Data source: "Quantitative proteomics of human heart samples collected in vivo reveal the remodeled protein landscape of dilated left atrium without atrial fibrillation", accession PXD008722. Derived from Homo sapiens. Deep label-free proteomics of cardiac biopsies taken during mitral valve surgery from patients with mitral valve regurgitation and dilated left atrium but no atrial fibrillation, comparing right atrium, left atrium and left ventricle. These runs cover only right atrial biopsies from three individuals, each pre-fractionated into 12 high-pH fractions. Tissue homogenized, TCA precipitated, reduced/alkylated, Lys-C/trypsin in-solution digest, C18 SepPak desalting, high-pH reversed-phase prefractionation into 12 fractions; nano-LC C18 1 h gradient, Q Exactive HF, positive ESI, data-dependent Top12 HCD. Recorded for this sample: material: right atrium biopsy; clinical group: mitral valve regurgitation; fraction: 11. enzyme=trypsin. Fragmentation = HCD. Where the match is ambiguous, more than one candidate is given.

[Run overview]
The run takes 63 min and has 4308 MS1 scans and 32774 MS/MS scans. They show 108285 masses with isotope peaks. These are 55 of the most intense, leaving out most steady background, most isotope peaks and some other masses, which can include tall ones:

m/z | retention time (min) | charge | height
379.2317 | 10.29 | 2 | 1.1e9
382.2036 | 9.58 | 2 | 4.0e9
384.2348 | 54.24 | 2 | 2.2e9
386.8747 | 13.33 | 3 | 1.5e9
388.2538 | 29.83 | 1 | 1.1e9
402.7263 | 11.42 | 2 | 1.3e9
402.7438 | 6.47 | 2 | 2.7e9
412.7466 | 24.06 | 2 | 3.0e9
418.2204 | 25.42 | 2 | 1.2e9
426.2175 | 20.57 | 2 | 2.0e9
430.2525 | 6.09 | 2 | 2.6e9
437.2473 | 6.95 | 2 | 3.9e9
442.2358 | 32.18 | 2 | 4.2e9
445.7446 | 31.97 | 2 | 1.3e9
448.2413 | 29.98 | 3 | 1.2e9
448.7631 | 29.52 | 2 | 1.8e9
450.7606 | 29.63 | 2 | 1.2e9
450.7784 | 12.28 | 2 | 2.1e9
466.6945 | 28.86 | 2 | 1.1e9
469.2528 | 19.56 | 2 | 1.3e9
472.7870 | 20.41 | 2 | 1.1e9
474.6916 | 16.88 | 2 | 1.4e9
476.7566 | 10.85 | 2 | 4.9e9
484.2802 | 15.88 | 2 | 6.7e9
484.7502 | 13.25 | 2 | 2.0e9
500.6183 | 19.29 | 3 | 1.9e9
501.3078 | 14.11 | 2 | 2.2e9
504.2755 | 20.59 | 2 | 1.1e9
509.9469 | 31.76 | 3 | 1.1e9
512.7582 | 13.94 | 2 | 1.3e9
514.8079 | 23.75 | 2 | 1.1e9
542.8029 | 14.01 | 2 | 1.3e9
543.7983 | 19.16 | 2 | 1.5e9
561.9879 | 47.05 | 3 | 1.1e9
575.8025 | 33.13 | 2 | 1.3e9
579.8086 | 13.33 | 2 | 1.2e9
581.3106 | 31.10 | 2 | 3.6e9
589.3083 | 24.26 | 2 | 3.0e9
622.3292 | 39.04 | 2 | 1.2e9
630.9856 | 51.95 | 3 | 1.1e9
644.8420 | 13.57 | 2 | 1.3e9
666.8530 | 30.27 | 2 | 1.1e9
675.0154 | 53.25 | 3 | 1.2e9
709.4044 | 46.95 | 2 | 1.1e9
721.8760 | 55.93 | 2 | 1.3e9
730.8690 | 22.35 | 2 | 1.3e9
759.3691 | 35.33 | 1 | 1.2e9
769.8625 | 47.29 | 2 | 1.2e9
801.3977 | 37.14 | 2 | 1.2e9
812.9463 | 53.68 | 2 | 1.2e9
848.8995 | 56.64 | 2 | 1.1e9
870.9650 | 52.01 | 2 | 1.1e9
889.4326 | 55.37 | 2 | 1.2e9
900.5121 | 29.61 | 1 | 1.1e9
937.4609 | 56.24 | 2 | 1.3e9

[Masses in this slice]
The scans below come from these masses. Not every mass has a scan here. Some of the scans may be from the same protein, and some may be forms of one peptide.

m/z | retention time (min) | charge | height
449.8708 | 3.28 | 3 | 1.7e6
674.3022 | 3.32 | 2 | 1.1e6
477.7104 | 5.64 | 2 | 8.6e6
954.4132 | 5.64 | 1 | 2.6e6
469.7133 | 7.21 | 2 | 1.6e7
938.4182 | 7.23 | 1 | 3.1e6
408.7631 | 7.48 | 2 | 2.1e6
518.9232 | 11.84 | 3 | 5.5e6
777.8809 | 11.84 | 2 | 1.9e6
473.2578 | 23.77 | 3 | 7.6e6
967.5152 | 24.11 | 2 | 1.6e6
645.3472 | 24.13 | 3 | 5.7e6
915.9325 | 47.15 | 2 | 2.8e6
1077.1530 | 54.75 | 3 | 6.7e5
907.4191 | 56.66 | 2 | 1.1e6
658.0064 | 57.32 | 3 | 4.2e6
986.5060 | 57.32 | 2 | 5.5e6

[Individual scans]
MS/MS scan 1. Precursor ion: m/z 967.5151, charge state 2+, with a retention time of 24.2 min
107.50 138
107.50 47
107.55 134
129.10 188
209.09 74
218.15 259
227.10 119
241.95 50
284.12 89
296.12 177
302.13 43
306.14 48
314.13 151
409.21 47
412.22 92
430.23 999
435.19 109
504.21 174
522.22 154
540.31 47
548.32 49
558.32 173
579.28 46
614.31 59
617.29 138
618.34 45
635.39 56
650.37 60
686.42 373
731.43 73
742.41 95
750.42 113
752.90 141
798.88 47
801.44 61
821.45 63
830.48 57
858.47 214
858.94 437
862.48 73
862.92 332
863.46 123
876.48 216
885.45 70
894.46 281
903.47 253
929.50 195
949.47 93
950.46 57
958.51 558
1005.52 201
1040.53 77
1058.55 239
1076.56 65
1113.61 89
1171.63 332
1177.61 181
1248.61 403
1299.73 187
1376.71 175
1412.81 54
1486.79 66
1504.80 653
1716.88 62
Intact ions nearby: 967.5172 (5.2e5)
Putative IDs:
- (pyro)-QPPESLKLEAGDKKPDAK	99%
Annotation:
| m/z | ion |
|---|---|
| 129.10 | y1-18 |
| 209.09 | b2 |
| 218.15 | y2 |
| 227.10 | internal PE |
| 284.12 | internal PDA |
| 296.12 | internal PES-18 |
| 306.14 | b3 |
| 314.13 | internal PES |
| 412.22 | y4-18 |
| 430.23 | y4 |
| 435.19 | b4 |
| 504.21 | b5-18 |
| 522.22 | b5 |
| 540.31 | y5-18 |
| 558.32 | y5 |
| 617.29 | b6-18 |
| 650.37 | y12(2+) |
| 686.42 | y6 |
| 750.42 | y14(2+) |
| 752.90 | b14(2+) |
| 801.44 | y7 |
| 858.47 | y8 |
| 858.94 | b16(2+) |
| 863.46 | y16(2+) |
| 876.48 | b8 |
| 885.45 | b17-18(2+) |
| 894.46 | b17(2+) |
| 929.50 | y9 |
| 958.51 | precursor-18(2+) |
| 1005.52 | b9 |
| 1040.53 | y10-18 |
| 1058.55 | y10 |
| 1076.56 | b10 |
| 1171.63 | y11 |
| 1248.61 | b12 |
| 1299.73 | y12 |
| 1376.71 | b13 |
| 1412.81 | y13 |
| 1486.79 | b14-18 |
| 1504.80 | b14 |
| 1716.88 | b16 |

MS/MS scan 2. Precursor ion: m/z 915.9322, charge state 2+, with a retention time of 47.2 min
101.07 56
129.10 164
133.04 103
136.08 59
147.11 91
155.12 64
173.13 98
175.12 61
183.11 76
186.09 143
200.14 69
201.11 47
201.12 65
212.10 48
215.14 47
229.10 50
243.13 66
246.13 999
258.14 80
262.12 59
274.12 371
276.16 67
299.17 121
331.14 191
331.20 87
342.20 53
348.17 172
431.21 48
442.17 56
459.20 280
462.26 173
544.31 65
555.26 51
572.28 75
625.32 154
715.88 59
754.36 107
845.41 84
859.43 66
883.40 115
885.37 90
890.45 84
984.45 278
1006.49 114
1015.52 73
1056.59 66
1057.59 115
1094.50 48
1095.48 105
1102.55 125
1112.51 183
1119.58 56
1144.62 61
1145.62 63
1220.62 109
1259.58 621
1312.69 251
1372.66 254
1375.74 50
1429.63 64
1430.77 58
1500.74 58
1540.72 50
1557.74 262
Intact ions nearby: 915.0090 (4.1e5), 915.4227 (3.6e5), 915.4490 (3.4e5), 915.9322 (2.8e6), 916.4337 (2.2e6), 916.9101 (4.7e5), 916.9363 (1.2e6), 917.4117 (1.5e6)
Putative IDs:
- C(cam)IGQIFQTEEYSVEK	99%
Annotation:
| m/z | ion |
|---|---|
| 101.07 | Q immonium |
| 129.10 | y1-18 |
| 133.04 | a1 |
| 136.08 | Y immonium |
| 147.11 | y1 |
| 186.09 | internal GQ |
| 246.13 | a2 |
| 258.14 | y2-18 |
| 274.12 | b2 |
| 276.16 | y2 |
| 299.17 | internal IGQ |
| 331.14 | b3 |
| 431.21 | a4 |
| 442.17 | b4-17 |
| 459.20 | b4 |
| 462.26 | y4 |
| 555.26 | b5-17 |
| 572.28 | b5 |
| 625.32 | y5 |
| 754.36 | y6 |
| 883.40 | y7 |
| 984.45 | y8 |
| 1094.50 | y9-18 |
| 1095.48 | y9-17 |
| 1112.51 | y9 |
| 1259.58 | y10 |
| 1372.66 | y11 |
| 1540.72 | y13-17 |
| 1557.74 | y13 |

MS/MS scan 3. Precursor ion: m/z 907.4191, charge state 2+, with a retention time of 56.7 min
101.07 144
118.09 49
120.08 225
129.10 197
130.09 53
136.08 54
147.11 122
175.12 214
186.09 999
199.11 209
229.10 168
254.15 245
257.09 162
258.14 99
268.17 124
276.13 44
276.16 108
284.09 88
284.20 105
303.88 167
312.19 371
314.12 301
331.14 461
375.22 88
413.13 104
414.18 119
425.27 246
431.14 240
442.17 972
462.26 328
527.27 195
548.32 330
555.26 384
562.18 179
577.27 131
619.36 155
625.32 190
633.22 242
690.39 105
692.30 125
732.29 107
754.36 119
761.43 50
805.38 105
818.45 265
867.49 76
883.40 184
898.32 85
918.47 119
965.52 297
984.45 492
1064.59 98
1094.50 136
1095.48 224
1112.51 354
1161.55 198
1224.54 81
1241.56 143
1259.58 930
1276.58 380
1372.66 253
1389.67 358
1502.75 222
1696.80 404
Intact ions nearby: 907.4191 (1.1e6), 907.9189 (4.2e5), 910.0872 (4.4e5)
Relative to scan 2, this peptide measures about 17.03 Da lighter. Recurring here: that scan's y4, y5, y6, y7, y8, y9, y10 and y11. Moved by the same mass: that scan's b2 to 257.09, b3 to 314.12, b4 to 442.17, b5 to 555.26.
Putative IDs:
- C(pyrocam)IGQIFQTEEYSVEK	75%
Annotation:
| m/z | ion |
|---|---|
| 101.07 | Q immonium |
| 120.08 | F immonium |
| 129.10 | y1-18 |
| 130.09 | y1-17 |
| 136.08 | Y immonium |
| 147.11 | y1 |
| 186.09 | internal GQ |
| 229.10 | a2 |
| 257.09 | b2 |
| 258.14 | y2-18 |
| 276.13 | internal FQ |
| 276.16 | y2 |
| 314.12 | b3 |
| 375.22 | y3 |
| 414.18 | a4 |
| 442.17 | b4 |
| 462.26 | y4 |
| 527.27 | a5 |
| 555.26 | b5 |
| 625.32 | y5 |
| 754.36 | y6 |
| 883.40 | y7 |
| 984.45 | y8 |
| 1094.50 | y9-18 |
| 1095.48 | y9-17 |
| 1112.51 | y9 |
| 1241.56 | y10-18 |
| 1259.58 | y10 |
| 1372.66 | y11 |

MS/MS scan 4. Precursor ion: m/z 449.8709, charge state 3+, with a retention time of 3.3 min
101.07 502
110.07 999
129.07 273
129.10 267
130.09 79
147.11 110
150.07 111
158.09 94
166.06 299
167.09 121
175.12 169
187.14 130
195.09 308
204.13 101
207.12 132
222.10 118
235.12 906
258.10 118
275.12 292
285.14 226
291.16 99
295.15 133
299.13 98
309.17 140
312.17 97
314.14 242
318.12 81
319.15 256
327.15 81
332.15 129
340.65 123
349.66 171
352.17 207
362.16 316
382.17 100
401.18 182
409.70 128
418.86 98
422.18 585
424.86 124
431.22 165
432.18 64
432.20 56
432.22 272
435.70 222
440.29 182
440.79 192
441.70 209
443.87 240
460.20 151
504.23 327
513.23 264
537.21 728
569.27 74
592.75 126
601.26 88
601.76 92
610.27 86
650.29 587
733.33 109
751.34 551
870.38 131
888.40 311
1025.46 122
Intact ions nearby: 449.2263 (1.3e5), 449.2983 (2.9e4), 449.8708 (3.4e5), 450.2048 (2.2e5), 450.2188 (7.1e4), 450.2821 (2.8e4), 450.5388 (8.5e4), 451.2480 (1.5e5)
Putative IDs:
- GAGHHHTLDSC(cam)R	99%
Annotation:
| m/z | ion |
|---|---|
| 101.07 | a2 |
| 110.07 | H immonium |
| 129.07 | b2 |
| 158.09 | a3 |
| 167.09 | internal GH-28 |
| 175.12 | y1 |
| 195.09 | internal GH |
| 275.12 | internal HH |
| 299.13 | b6(2+) |
| 318.12 | y2-17 |
| 332.15 | internal GHH |
| 340.65 | b7-18(2+) |
| 349.66 | b7(2+) |
| 422.18 | y3 |
| 435.70 | y7-18(2+) |
| 443.87 | precursor-18(3+) |
| 460.20 | b5 |
| 504.23 | y8-18(2+) |
| 513.23 | y8(2+) |
| 537.21 | y4 |
| 601.26 | y10-18(2+) |
| 601.76 | y10-17(2+) |
| 610.27 | y10(2+) |
| 650.29 | y5 |
| 733.33 | y6-18 |
| 751.34 | y6 |
| 870.38 | y7-18 |
| 888.40 | y7 |
| 1025.46 | y8 |

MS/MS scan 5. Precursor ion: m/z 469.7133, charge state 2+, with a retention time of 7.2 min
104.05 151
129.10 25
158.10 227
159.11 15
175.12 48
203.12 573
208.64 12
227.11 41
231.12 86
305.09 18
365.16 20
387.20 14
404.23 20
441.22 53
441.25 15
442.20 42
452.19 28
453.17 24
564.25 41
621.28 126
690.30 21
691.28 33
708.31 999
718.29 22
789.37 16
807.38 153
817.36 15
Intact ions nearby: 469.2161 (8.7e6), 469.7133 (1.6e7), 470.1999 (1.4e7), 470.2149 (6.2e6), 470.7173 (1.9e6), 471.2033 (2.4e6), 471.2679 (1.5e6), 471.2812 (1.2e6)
Putative IDs:
- MVSGC(cam)QTR	99%
Annotation:
| m/z | ion |
|---|---|
| 104.05 | M immonium |
| 175.12 | y1 |
| 203.12 | a2 |
| 231.12 | b2 |
| 305.09 | internal SGC(cam) |
| 387.20 | y3-17 |
| 404.23 | y3 |
| 564.25 | y4 |
| 621.28 | y5 |
| 690.30 | y6-18 |
| 691.28 | y6-17 |
| 708.31 | y6 |
| 789.37 | y7-18 |
| 807.38 | y7 |

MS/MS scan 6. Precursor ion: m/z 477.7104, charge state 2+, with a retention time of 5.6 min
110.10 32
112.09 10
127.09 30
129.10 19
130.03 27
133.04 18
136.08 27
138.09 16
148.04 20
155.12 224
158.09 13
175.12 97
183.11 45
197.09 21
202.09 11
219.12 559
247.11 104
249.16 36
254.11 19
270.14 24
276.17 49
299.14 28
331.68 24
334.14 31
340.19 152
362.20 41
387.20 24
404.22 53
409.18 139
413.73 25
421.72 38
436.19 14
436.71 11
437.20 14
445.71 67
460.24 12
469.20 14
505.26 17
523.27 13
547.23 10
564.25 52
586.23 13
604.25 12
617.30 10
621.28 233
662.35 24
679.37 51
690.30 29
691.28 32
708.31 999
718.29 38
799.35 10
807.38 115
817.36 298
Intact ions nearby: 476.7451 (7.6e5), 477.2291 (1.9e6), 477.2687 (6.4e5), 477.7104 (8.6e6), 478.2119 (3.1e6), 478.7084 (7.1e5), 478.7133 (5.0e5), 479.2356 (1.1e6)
Relative to scan 5, this peptide measures about 15.99 Da heavier. The peaks in common include scan 5's y1, y3, y4, y5, y6 and y7. Shifted by that mass: that scan's b2 to 247.11.
Putative IDs:
- M(ox)VSGC(cam)QTR	99%
Annotation:
| m/z | ion |
|---|---|
| 112.09 | R-17 immonium |
| 133.04 | C(cam) immonium |
| 158.09 | y1-17 |
| 175.12 | y1 |
| 183.11 | b2-64 |
| 219.12 | a2 |
| 247.11 | b2 |
| 270.14 | b3-64 |
| 276.17 | y2 |
| 334.14 | b3 |
| 387.20 | y3-17 |
| 404.22 | y3 |
| 469.20 | precursor-17(2+) |
| 547.23 | y4-17 |
| 564.25 | y4 |
| 604.25 | y5-17 |
| 621.28 | y5 |
| 690.30 | y6-18 |
| 691.28 | y6-17 |
| 708.31 | y6 |
| 807.38 | y7 |

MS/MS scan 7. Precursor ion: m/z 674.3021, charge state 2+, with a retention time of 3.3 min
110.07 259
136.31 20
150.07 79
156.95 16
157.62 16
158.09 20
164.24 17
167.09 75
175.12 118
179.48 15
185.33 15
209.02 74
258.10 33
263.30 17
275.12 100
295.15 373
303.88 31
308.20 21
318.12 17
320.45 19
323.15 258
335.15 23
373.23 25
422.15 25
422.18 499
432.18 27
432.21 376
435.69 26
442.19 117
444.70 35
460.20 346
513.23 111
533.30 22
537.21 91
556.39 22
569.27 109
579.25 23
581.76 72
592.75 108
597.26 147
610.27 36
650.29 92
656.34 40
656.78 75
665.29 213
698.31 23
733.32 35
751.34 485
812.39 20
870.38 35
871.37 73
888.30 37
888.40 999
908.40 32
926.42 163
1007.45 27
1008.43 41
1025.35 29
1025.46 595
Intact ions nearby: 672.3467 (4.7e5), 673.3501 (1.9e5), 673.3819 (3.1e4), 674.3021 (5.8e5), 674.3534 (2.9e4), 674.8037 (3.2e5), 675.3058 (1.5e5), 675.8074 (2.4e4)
The same neutral mass as scan 4, at another charge and at about the same time. The peaks in common include that scan's y3, y4, y5, y6, y7, y8, y8(2+) and y10(2+).
Putative IDs:
- GAGHHHTLDSC(cam)R	99%
Annotation:
| m/z | ion |
|---|---|
| 110.07 | H immonium |
| 158.09 | a3 |
| 175.12 | y1 |
| 275.12 | internal HH |
| 295.15 | a4 |
| 318.12 | y2-17 |
| 323.15 | b4 |
| 335.15 | y2 |
| 422.18 | y3 |
| 432.21 | a5 |
| 435.69 | y7-18(2+) |
| 442.19 | b5-18 |
| 444.70 | y7(2+) |
| 460.20 | b5 |
| 513.23 | y8(2+) |
| 537.21 | y4 |
| 569.27 | a6 |
| 579.25 | b6-18 |
| 581.76 | y9(2+) |
| 597.26 | b6 |
| 610.27 | y10(2+) |
| 650.29 | y5 |
| 665.29 | precursor-18(2+) |
| 698.31 | b7 |
| 733.32 | y6-18 |
| 751.34 | y6 |
| 870.38 | y7-18 |
| 871.37 | y7-17 |
| 888.40 | y7 |
| 908.40 | b9-18 |
| 926.42 | b9 |
| 1007.45 | y8-18 |
| 1008.43 | y8-17 |
| 1025.46 | y8 |

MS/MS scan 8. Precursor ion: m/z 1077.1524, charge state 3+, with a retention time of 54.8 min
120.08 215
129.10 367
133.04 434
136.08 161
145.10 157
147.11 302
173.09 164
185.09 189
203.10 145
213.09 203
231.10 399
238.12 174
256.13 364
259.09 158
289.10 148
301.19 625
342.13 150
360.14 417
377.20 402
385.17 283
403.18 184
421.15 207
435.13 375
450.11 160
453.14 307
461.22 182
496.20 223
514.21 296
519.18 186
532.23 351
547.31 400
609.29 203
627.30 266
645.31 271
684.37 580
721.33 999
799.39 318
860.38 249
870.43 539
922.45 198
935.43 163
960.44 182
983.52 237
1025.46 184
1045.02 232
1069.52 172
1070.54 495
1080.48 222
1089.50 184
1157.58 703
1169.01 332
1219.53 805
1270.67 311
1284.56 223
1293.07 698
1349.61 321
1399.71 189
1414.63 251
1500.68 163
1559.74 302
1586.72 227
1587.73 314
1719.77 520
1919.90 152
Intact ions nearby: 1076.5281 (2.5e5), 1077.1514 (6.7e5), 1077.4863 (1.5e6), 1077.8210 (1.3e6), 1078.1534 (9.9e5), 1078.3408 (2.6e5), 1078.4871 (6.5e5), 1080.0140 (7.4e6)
Putative IDs:
- ATTEELFTC(cam)QETVC(cam)C(cam)ELSSLADHGITEK	99%
Annotation:
| m/z | ion |
|---|---|
| 120.08 | F immonium |
| 129.10 | y1-18 |
| 133.04 | C(cam) immonium |
| 145.10 | a2 |
| 147.11 | y1 |
| 173.09 | b2 |
| 185.09 | internal TT-18 |
| 203.10 | internal TT |
| 213.09 | internal TE-18 |
| 231.10 | internal TE |
| 256.13 | b3-18 |
| 259.09 | internal EE |
| 289.10 | internal C(cam)Q |
| 342.13 | internal TEE-18 |
| 360.14 | internal TEE |
| 377.20 | y3 |
| 385.17 | b4-18 |
| 403.18 | b4 |
| 450.11 | internal C(cam)C(cam)E |
| 514.21 | b5-18 |
| 519.18 | internal TC(cam)QE |
| 532.23 | b5 |
| 547.31 | y5 |
| 627.30 | b6-18 |
| 645.31 | b6 |
| 684.37 | y6 |
| 799.39 | y7 |
| 860.38 | y15(2+) |
| 870.43 | y8 |
| 960.44 | y17(2+) |
| 983.52 | y9 |
| 1070.54 | y10 |
| 1080.48 | y19-17(2+) |
| 1157.58 | y11 |
| 1169.01 | y20(2+) |
| 1219.53 | y21(2+) |
| 1270.67 | y12 |
| 1284.56 | y22-17(2+) |
| 1293.07 | y22(2+) |
| 1349.61 | y23(2+) |
| 1399.71 | y13 |
| 1559.74 | y14 |
| 1719.77 | y15 |
| 1919.90 | y17 |
Probably co-isolated: EYC(cam)ISSDDLFSLPYC(cam)PGK (2+, m/z 1075.98): y3 301.19, b3 453.14, y4 461.22, y6 721.33

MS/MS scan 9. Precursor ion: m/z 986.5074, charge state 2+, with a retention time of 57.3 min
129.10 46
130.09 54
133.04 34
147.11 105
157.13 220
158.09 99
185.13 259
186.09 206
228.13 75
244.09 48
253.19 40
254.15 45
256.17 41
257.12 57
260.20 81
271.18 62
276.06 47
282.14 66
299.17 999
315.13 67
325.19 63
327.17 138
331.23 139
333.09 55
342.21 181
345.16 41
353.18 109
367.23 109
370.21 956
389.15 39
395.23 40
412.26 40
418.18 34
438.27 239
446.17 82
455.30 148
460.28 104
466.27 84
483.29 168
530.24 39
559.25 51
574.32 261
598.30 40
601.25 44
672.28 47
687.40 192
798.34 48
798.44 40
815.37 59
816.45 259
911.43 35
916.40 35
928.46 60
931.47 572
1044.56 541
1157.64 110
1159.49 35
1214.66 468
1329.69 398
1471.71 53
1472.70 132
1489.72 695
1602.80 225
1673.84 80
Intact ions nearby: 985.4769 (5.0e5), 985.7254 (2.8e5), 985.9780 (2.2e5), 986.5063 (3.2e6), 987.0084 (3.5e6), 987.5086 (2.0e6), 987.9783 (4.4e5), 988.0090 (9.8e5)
Putative IDs:
- ALNALC(cam)DGLIDELNQ(deam)ALK	98%
Annotation:
| m/z | ion |
|---|---|
| 129.10 | y1-18 |
| 130.09 | y1-17 |
| 133.04 | C(cam) immonium |
| 147.11 | y1 |
| 157.13 | a2 |
| 158.09 | internal NA-28 |
| 185.13 | b2 |
| 186.09 | internal NA |
| 228.13 | internal LN |
| 244.09 | internal NQ(deam) |
| 260.20 | y2 |
| 271.18 | a3 |
| 276.06 | internal C(cam)D |
| 282.14 | b3-17 |
| 299.17 | b3 |
| 315.13 | internal NQ(deam)A |
| 331.23 | y3 |
| 333.09 | internal C(cam)DG |
| 342.21 | a4 |
| 345.16 | internal ALC(cam) |
| 353.18 | b4-17 |
| 370.21 | b4 |
| 389.15 | internal LC(cam)D |
| 412.26 | internal LNAL |
| 446.17 | internal LC(cam)DG |
| 455.30 | a5 |
| 460.28 | y4 |
| 466.27 | b5-17 |
| 483.29 | b5 |
| 574.32 | y5 |
| 687.40 | y6 |
| 798.34 | b8-17 |
| 798.44 | y7-18 |
| 815.37 | b8 |
| 816.45 | y7 |
| 911.43 | b9-17 |
| 928.46 | b9 |
| 931.47 | y8 |
| 1044.56 | y9 |
| 1157.64 | y10 |
| 1214.66 | y11 |
| 1329.69 | y12 |
| 1471.71 | y13-18 |
| 1472.70 | y13-17 |
| 1489.72 | y13 |
| 1602.80 | y14 |
| 1673.84 | y15 |

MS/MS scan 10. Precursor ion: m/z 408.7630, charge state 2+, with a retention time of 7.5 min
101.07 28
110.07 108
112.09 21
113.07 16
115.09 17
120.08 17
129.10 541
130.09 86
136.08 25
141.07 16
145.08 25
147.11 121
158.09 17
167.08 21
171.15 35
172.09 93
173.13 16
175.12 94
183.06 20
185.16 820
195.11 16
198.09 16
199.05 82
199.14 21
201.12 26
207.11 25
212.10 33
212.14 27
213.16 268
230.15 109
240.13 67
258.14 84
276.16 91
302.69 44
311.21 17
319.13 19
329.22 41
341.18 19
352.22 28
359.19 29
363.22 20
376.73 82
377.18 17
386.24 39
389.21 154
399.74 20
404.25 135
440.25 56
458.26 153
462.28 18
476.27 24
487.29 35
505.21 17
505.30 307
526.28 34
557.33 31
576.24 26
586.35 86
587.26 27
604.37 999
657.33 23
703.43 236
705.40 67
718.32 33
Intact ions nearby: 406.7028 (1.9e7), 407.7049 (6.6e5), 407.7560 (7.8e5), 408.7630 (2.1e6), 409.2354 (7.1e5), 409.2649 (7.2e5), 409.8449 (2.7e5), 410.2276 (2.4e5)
Putative IDs:
- LVVTKEK	98%
Annotation:
| m/z | ion |
|---|---|
| 129.10 | y1-18 |
| 130.09 | y1-17 |
| 147.11 | y1 |
| 171.15 | internal VV-28 |
| 173.13 | internal VT-28 |
| 185.16 | a2 |
| 199.14 | internal VV |
| 201.12 | internal VT |
| 212.14 | internal TK-18 |
| 213.16 | b2 |
| 230.15 | internal TK |
| 258.14 | y2-18 |
| 276.16 | y2 |
| 302.69 | y5(2+) |
| 311.21 | internal VTK-18 |
| 329.22 | internal VTK |
| 341.18 | internal TKE-18 |
| 352.22 | y6(2+) |
| 359.19 | internal TKE |
| 386.24 | y3-18 |
| 404.25 | y3 |
| 458.26 | internal VTKE |
| 487.29 | y4-18 |
| 505.30 | y4 |
| 586.35 | y5-18 |
| 604.37 | y5 |
| 703.43 | y6 |

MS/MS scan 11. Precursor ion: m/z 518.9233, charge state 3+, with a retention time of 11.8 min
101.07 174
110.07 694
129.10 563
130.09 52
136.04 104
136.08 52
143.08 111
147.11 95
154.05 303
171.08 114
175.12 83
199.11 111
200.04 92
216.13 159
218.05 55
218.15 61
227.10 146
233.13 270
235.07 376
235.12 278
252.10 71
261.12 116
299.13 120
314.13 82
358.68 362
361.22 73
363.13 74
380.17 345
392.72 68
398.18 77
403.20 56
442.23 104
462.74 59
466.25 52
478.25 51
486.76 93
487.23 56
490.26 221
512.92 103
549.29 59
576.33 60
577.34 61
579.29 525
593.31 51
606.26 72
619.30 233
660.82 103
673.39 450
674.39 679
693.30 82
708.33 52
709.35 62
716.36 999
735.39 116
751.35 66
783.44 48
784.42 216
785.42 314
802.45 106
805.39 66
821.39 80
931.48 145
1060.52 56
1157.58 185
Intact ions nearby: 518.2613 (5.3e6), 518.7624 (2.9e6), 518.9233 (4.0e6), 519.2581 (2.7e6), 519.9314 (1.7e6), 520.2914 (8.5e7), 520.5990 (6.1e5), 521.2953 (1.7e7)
Putative IDs:
- HPYPESKPEEVSR	99%
Annotation:
| m/z | ion |
|---|---|
| 110.07 | H immonium |
| 136.08 | Y immonium |
| 175.12 | y1 |
| 199.11 | internal PE-28 |
| 216.13 | internal SK |
| 227.10 | internal PE |
| 233.13 | internal PY-28 |
| 235.12 | b2 |
| 261.12 | internal PY |
| 314.13 | internal PES |
| 358.68 | y6(2+) |
| 361.22 | y3 |
| 380.17 | b3-18 |
| 398.18 | b3 |
| 442.23 | internal PESK |
| 466.25 | y8(2+) |
| 490.26 | y4 |
| 512.92 | precursor-18(3+) |
| 579.29 | y10(2+) |
| 606.26 | b5-18 |
| 619.30 | y5 |
| 660.82 | y11(2+) |
| 693.30 | b6-18 |
| 709.35 | y12(2+) |
| 716.36 | y6 |
| 821.39 | b7-18 |
| 931.48 | y8 |
| 1060.52 | y9 |
| 1157.58 | y10 |

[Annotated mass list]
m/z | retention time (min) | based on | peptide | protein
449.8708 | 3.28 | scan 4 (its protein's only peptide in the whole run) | GAGHHHTLDSC(cam)R | DSC2 (or a close relative) (rests on one peptide)
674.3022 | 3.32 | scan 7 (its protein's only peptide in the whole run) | GAGHHHTLDSC(cam)R | DSC2 (or a close relative) (rests on one peptide)
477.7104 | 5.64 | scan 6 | M(ox)VSGC(cam)QTR | LRRC47
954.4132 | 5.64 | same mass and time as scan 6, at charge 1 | M(ox)VSGC(cam)QTR | LRRC47
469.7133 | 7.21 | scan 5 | MVSGC(cam)QTR | LRRC47
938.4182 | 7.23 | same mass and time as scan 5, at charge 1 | MVSGC(cam)QTR | LRRC47
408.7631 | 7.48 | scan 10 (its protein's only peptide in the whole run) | LVVTKEK | DCAF8 (rests on one peptide)
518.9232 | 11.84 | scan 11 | HPYPESKPEEVSR | PPP1R3A
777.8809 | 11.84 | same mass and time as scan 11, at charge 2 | HPYPESKPEEVSR | PPP1R3A
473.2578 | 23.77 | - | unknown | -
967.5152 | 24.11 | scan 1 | (pyro)-QPPESLKLEAGDKKPDAK | NDUFS3
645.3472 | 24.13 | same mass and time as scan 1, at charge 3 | (pyro)-QPPESLKLEAGDKKPDAK | NDUFS3
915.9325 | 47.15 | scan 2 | C(cam)IGQIFQTEEYSVEK | PPP1R3A
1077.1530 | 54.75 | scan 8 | ATTEELFTC(cam)QETVC(cam)C(cam)ELSSLADHGITEK | PPP1R3A
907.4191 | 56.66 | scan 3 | C(pyrocam)IGQIFQTEEYSVEK (uncertain) | PPP1R3A, if the peptide is right
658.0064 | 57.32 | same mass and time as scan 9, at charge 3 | ALNALC(cam)DGLIDELNQ(deam)ALK | ECHS1
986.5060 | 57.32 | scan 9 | ALNALC(cam)DGLIDELNQ(deam)ALK | ECHS1

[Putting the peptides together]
- Scans 2, 8 and 11: 3 peptides of Protein phosphatase 1 regulatory subunit 3A (PPP1R3A, Q16821). These scans cover residues 697-724, 966-978 and 992-1006 of its 1122 residues. Scan 3 may belong here too.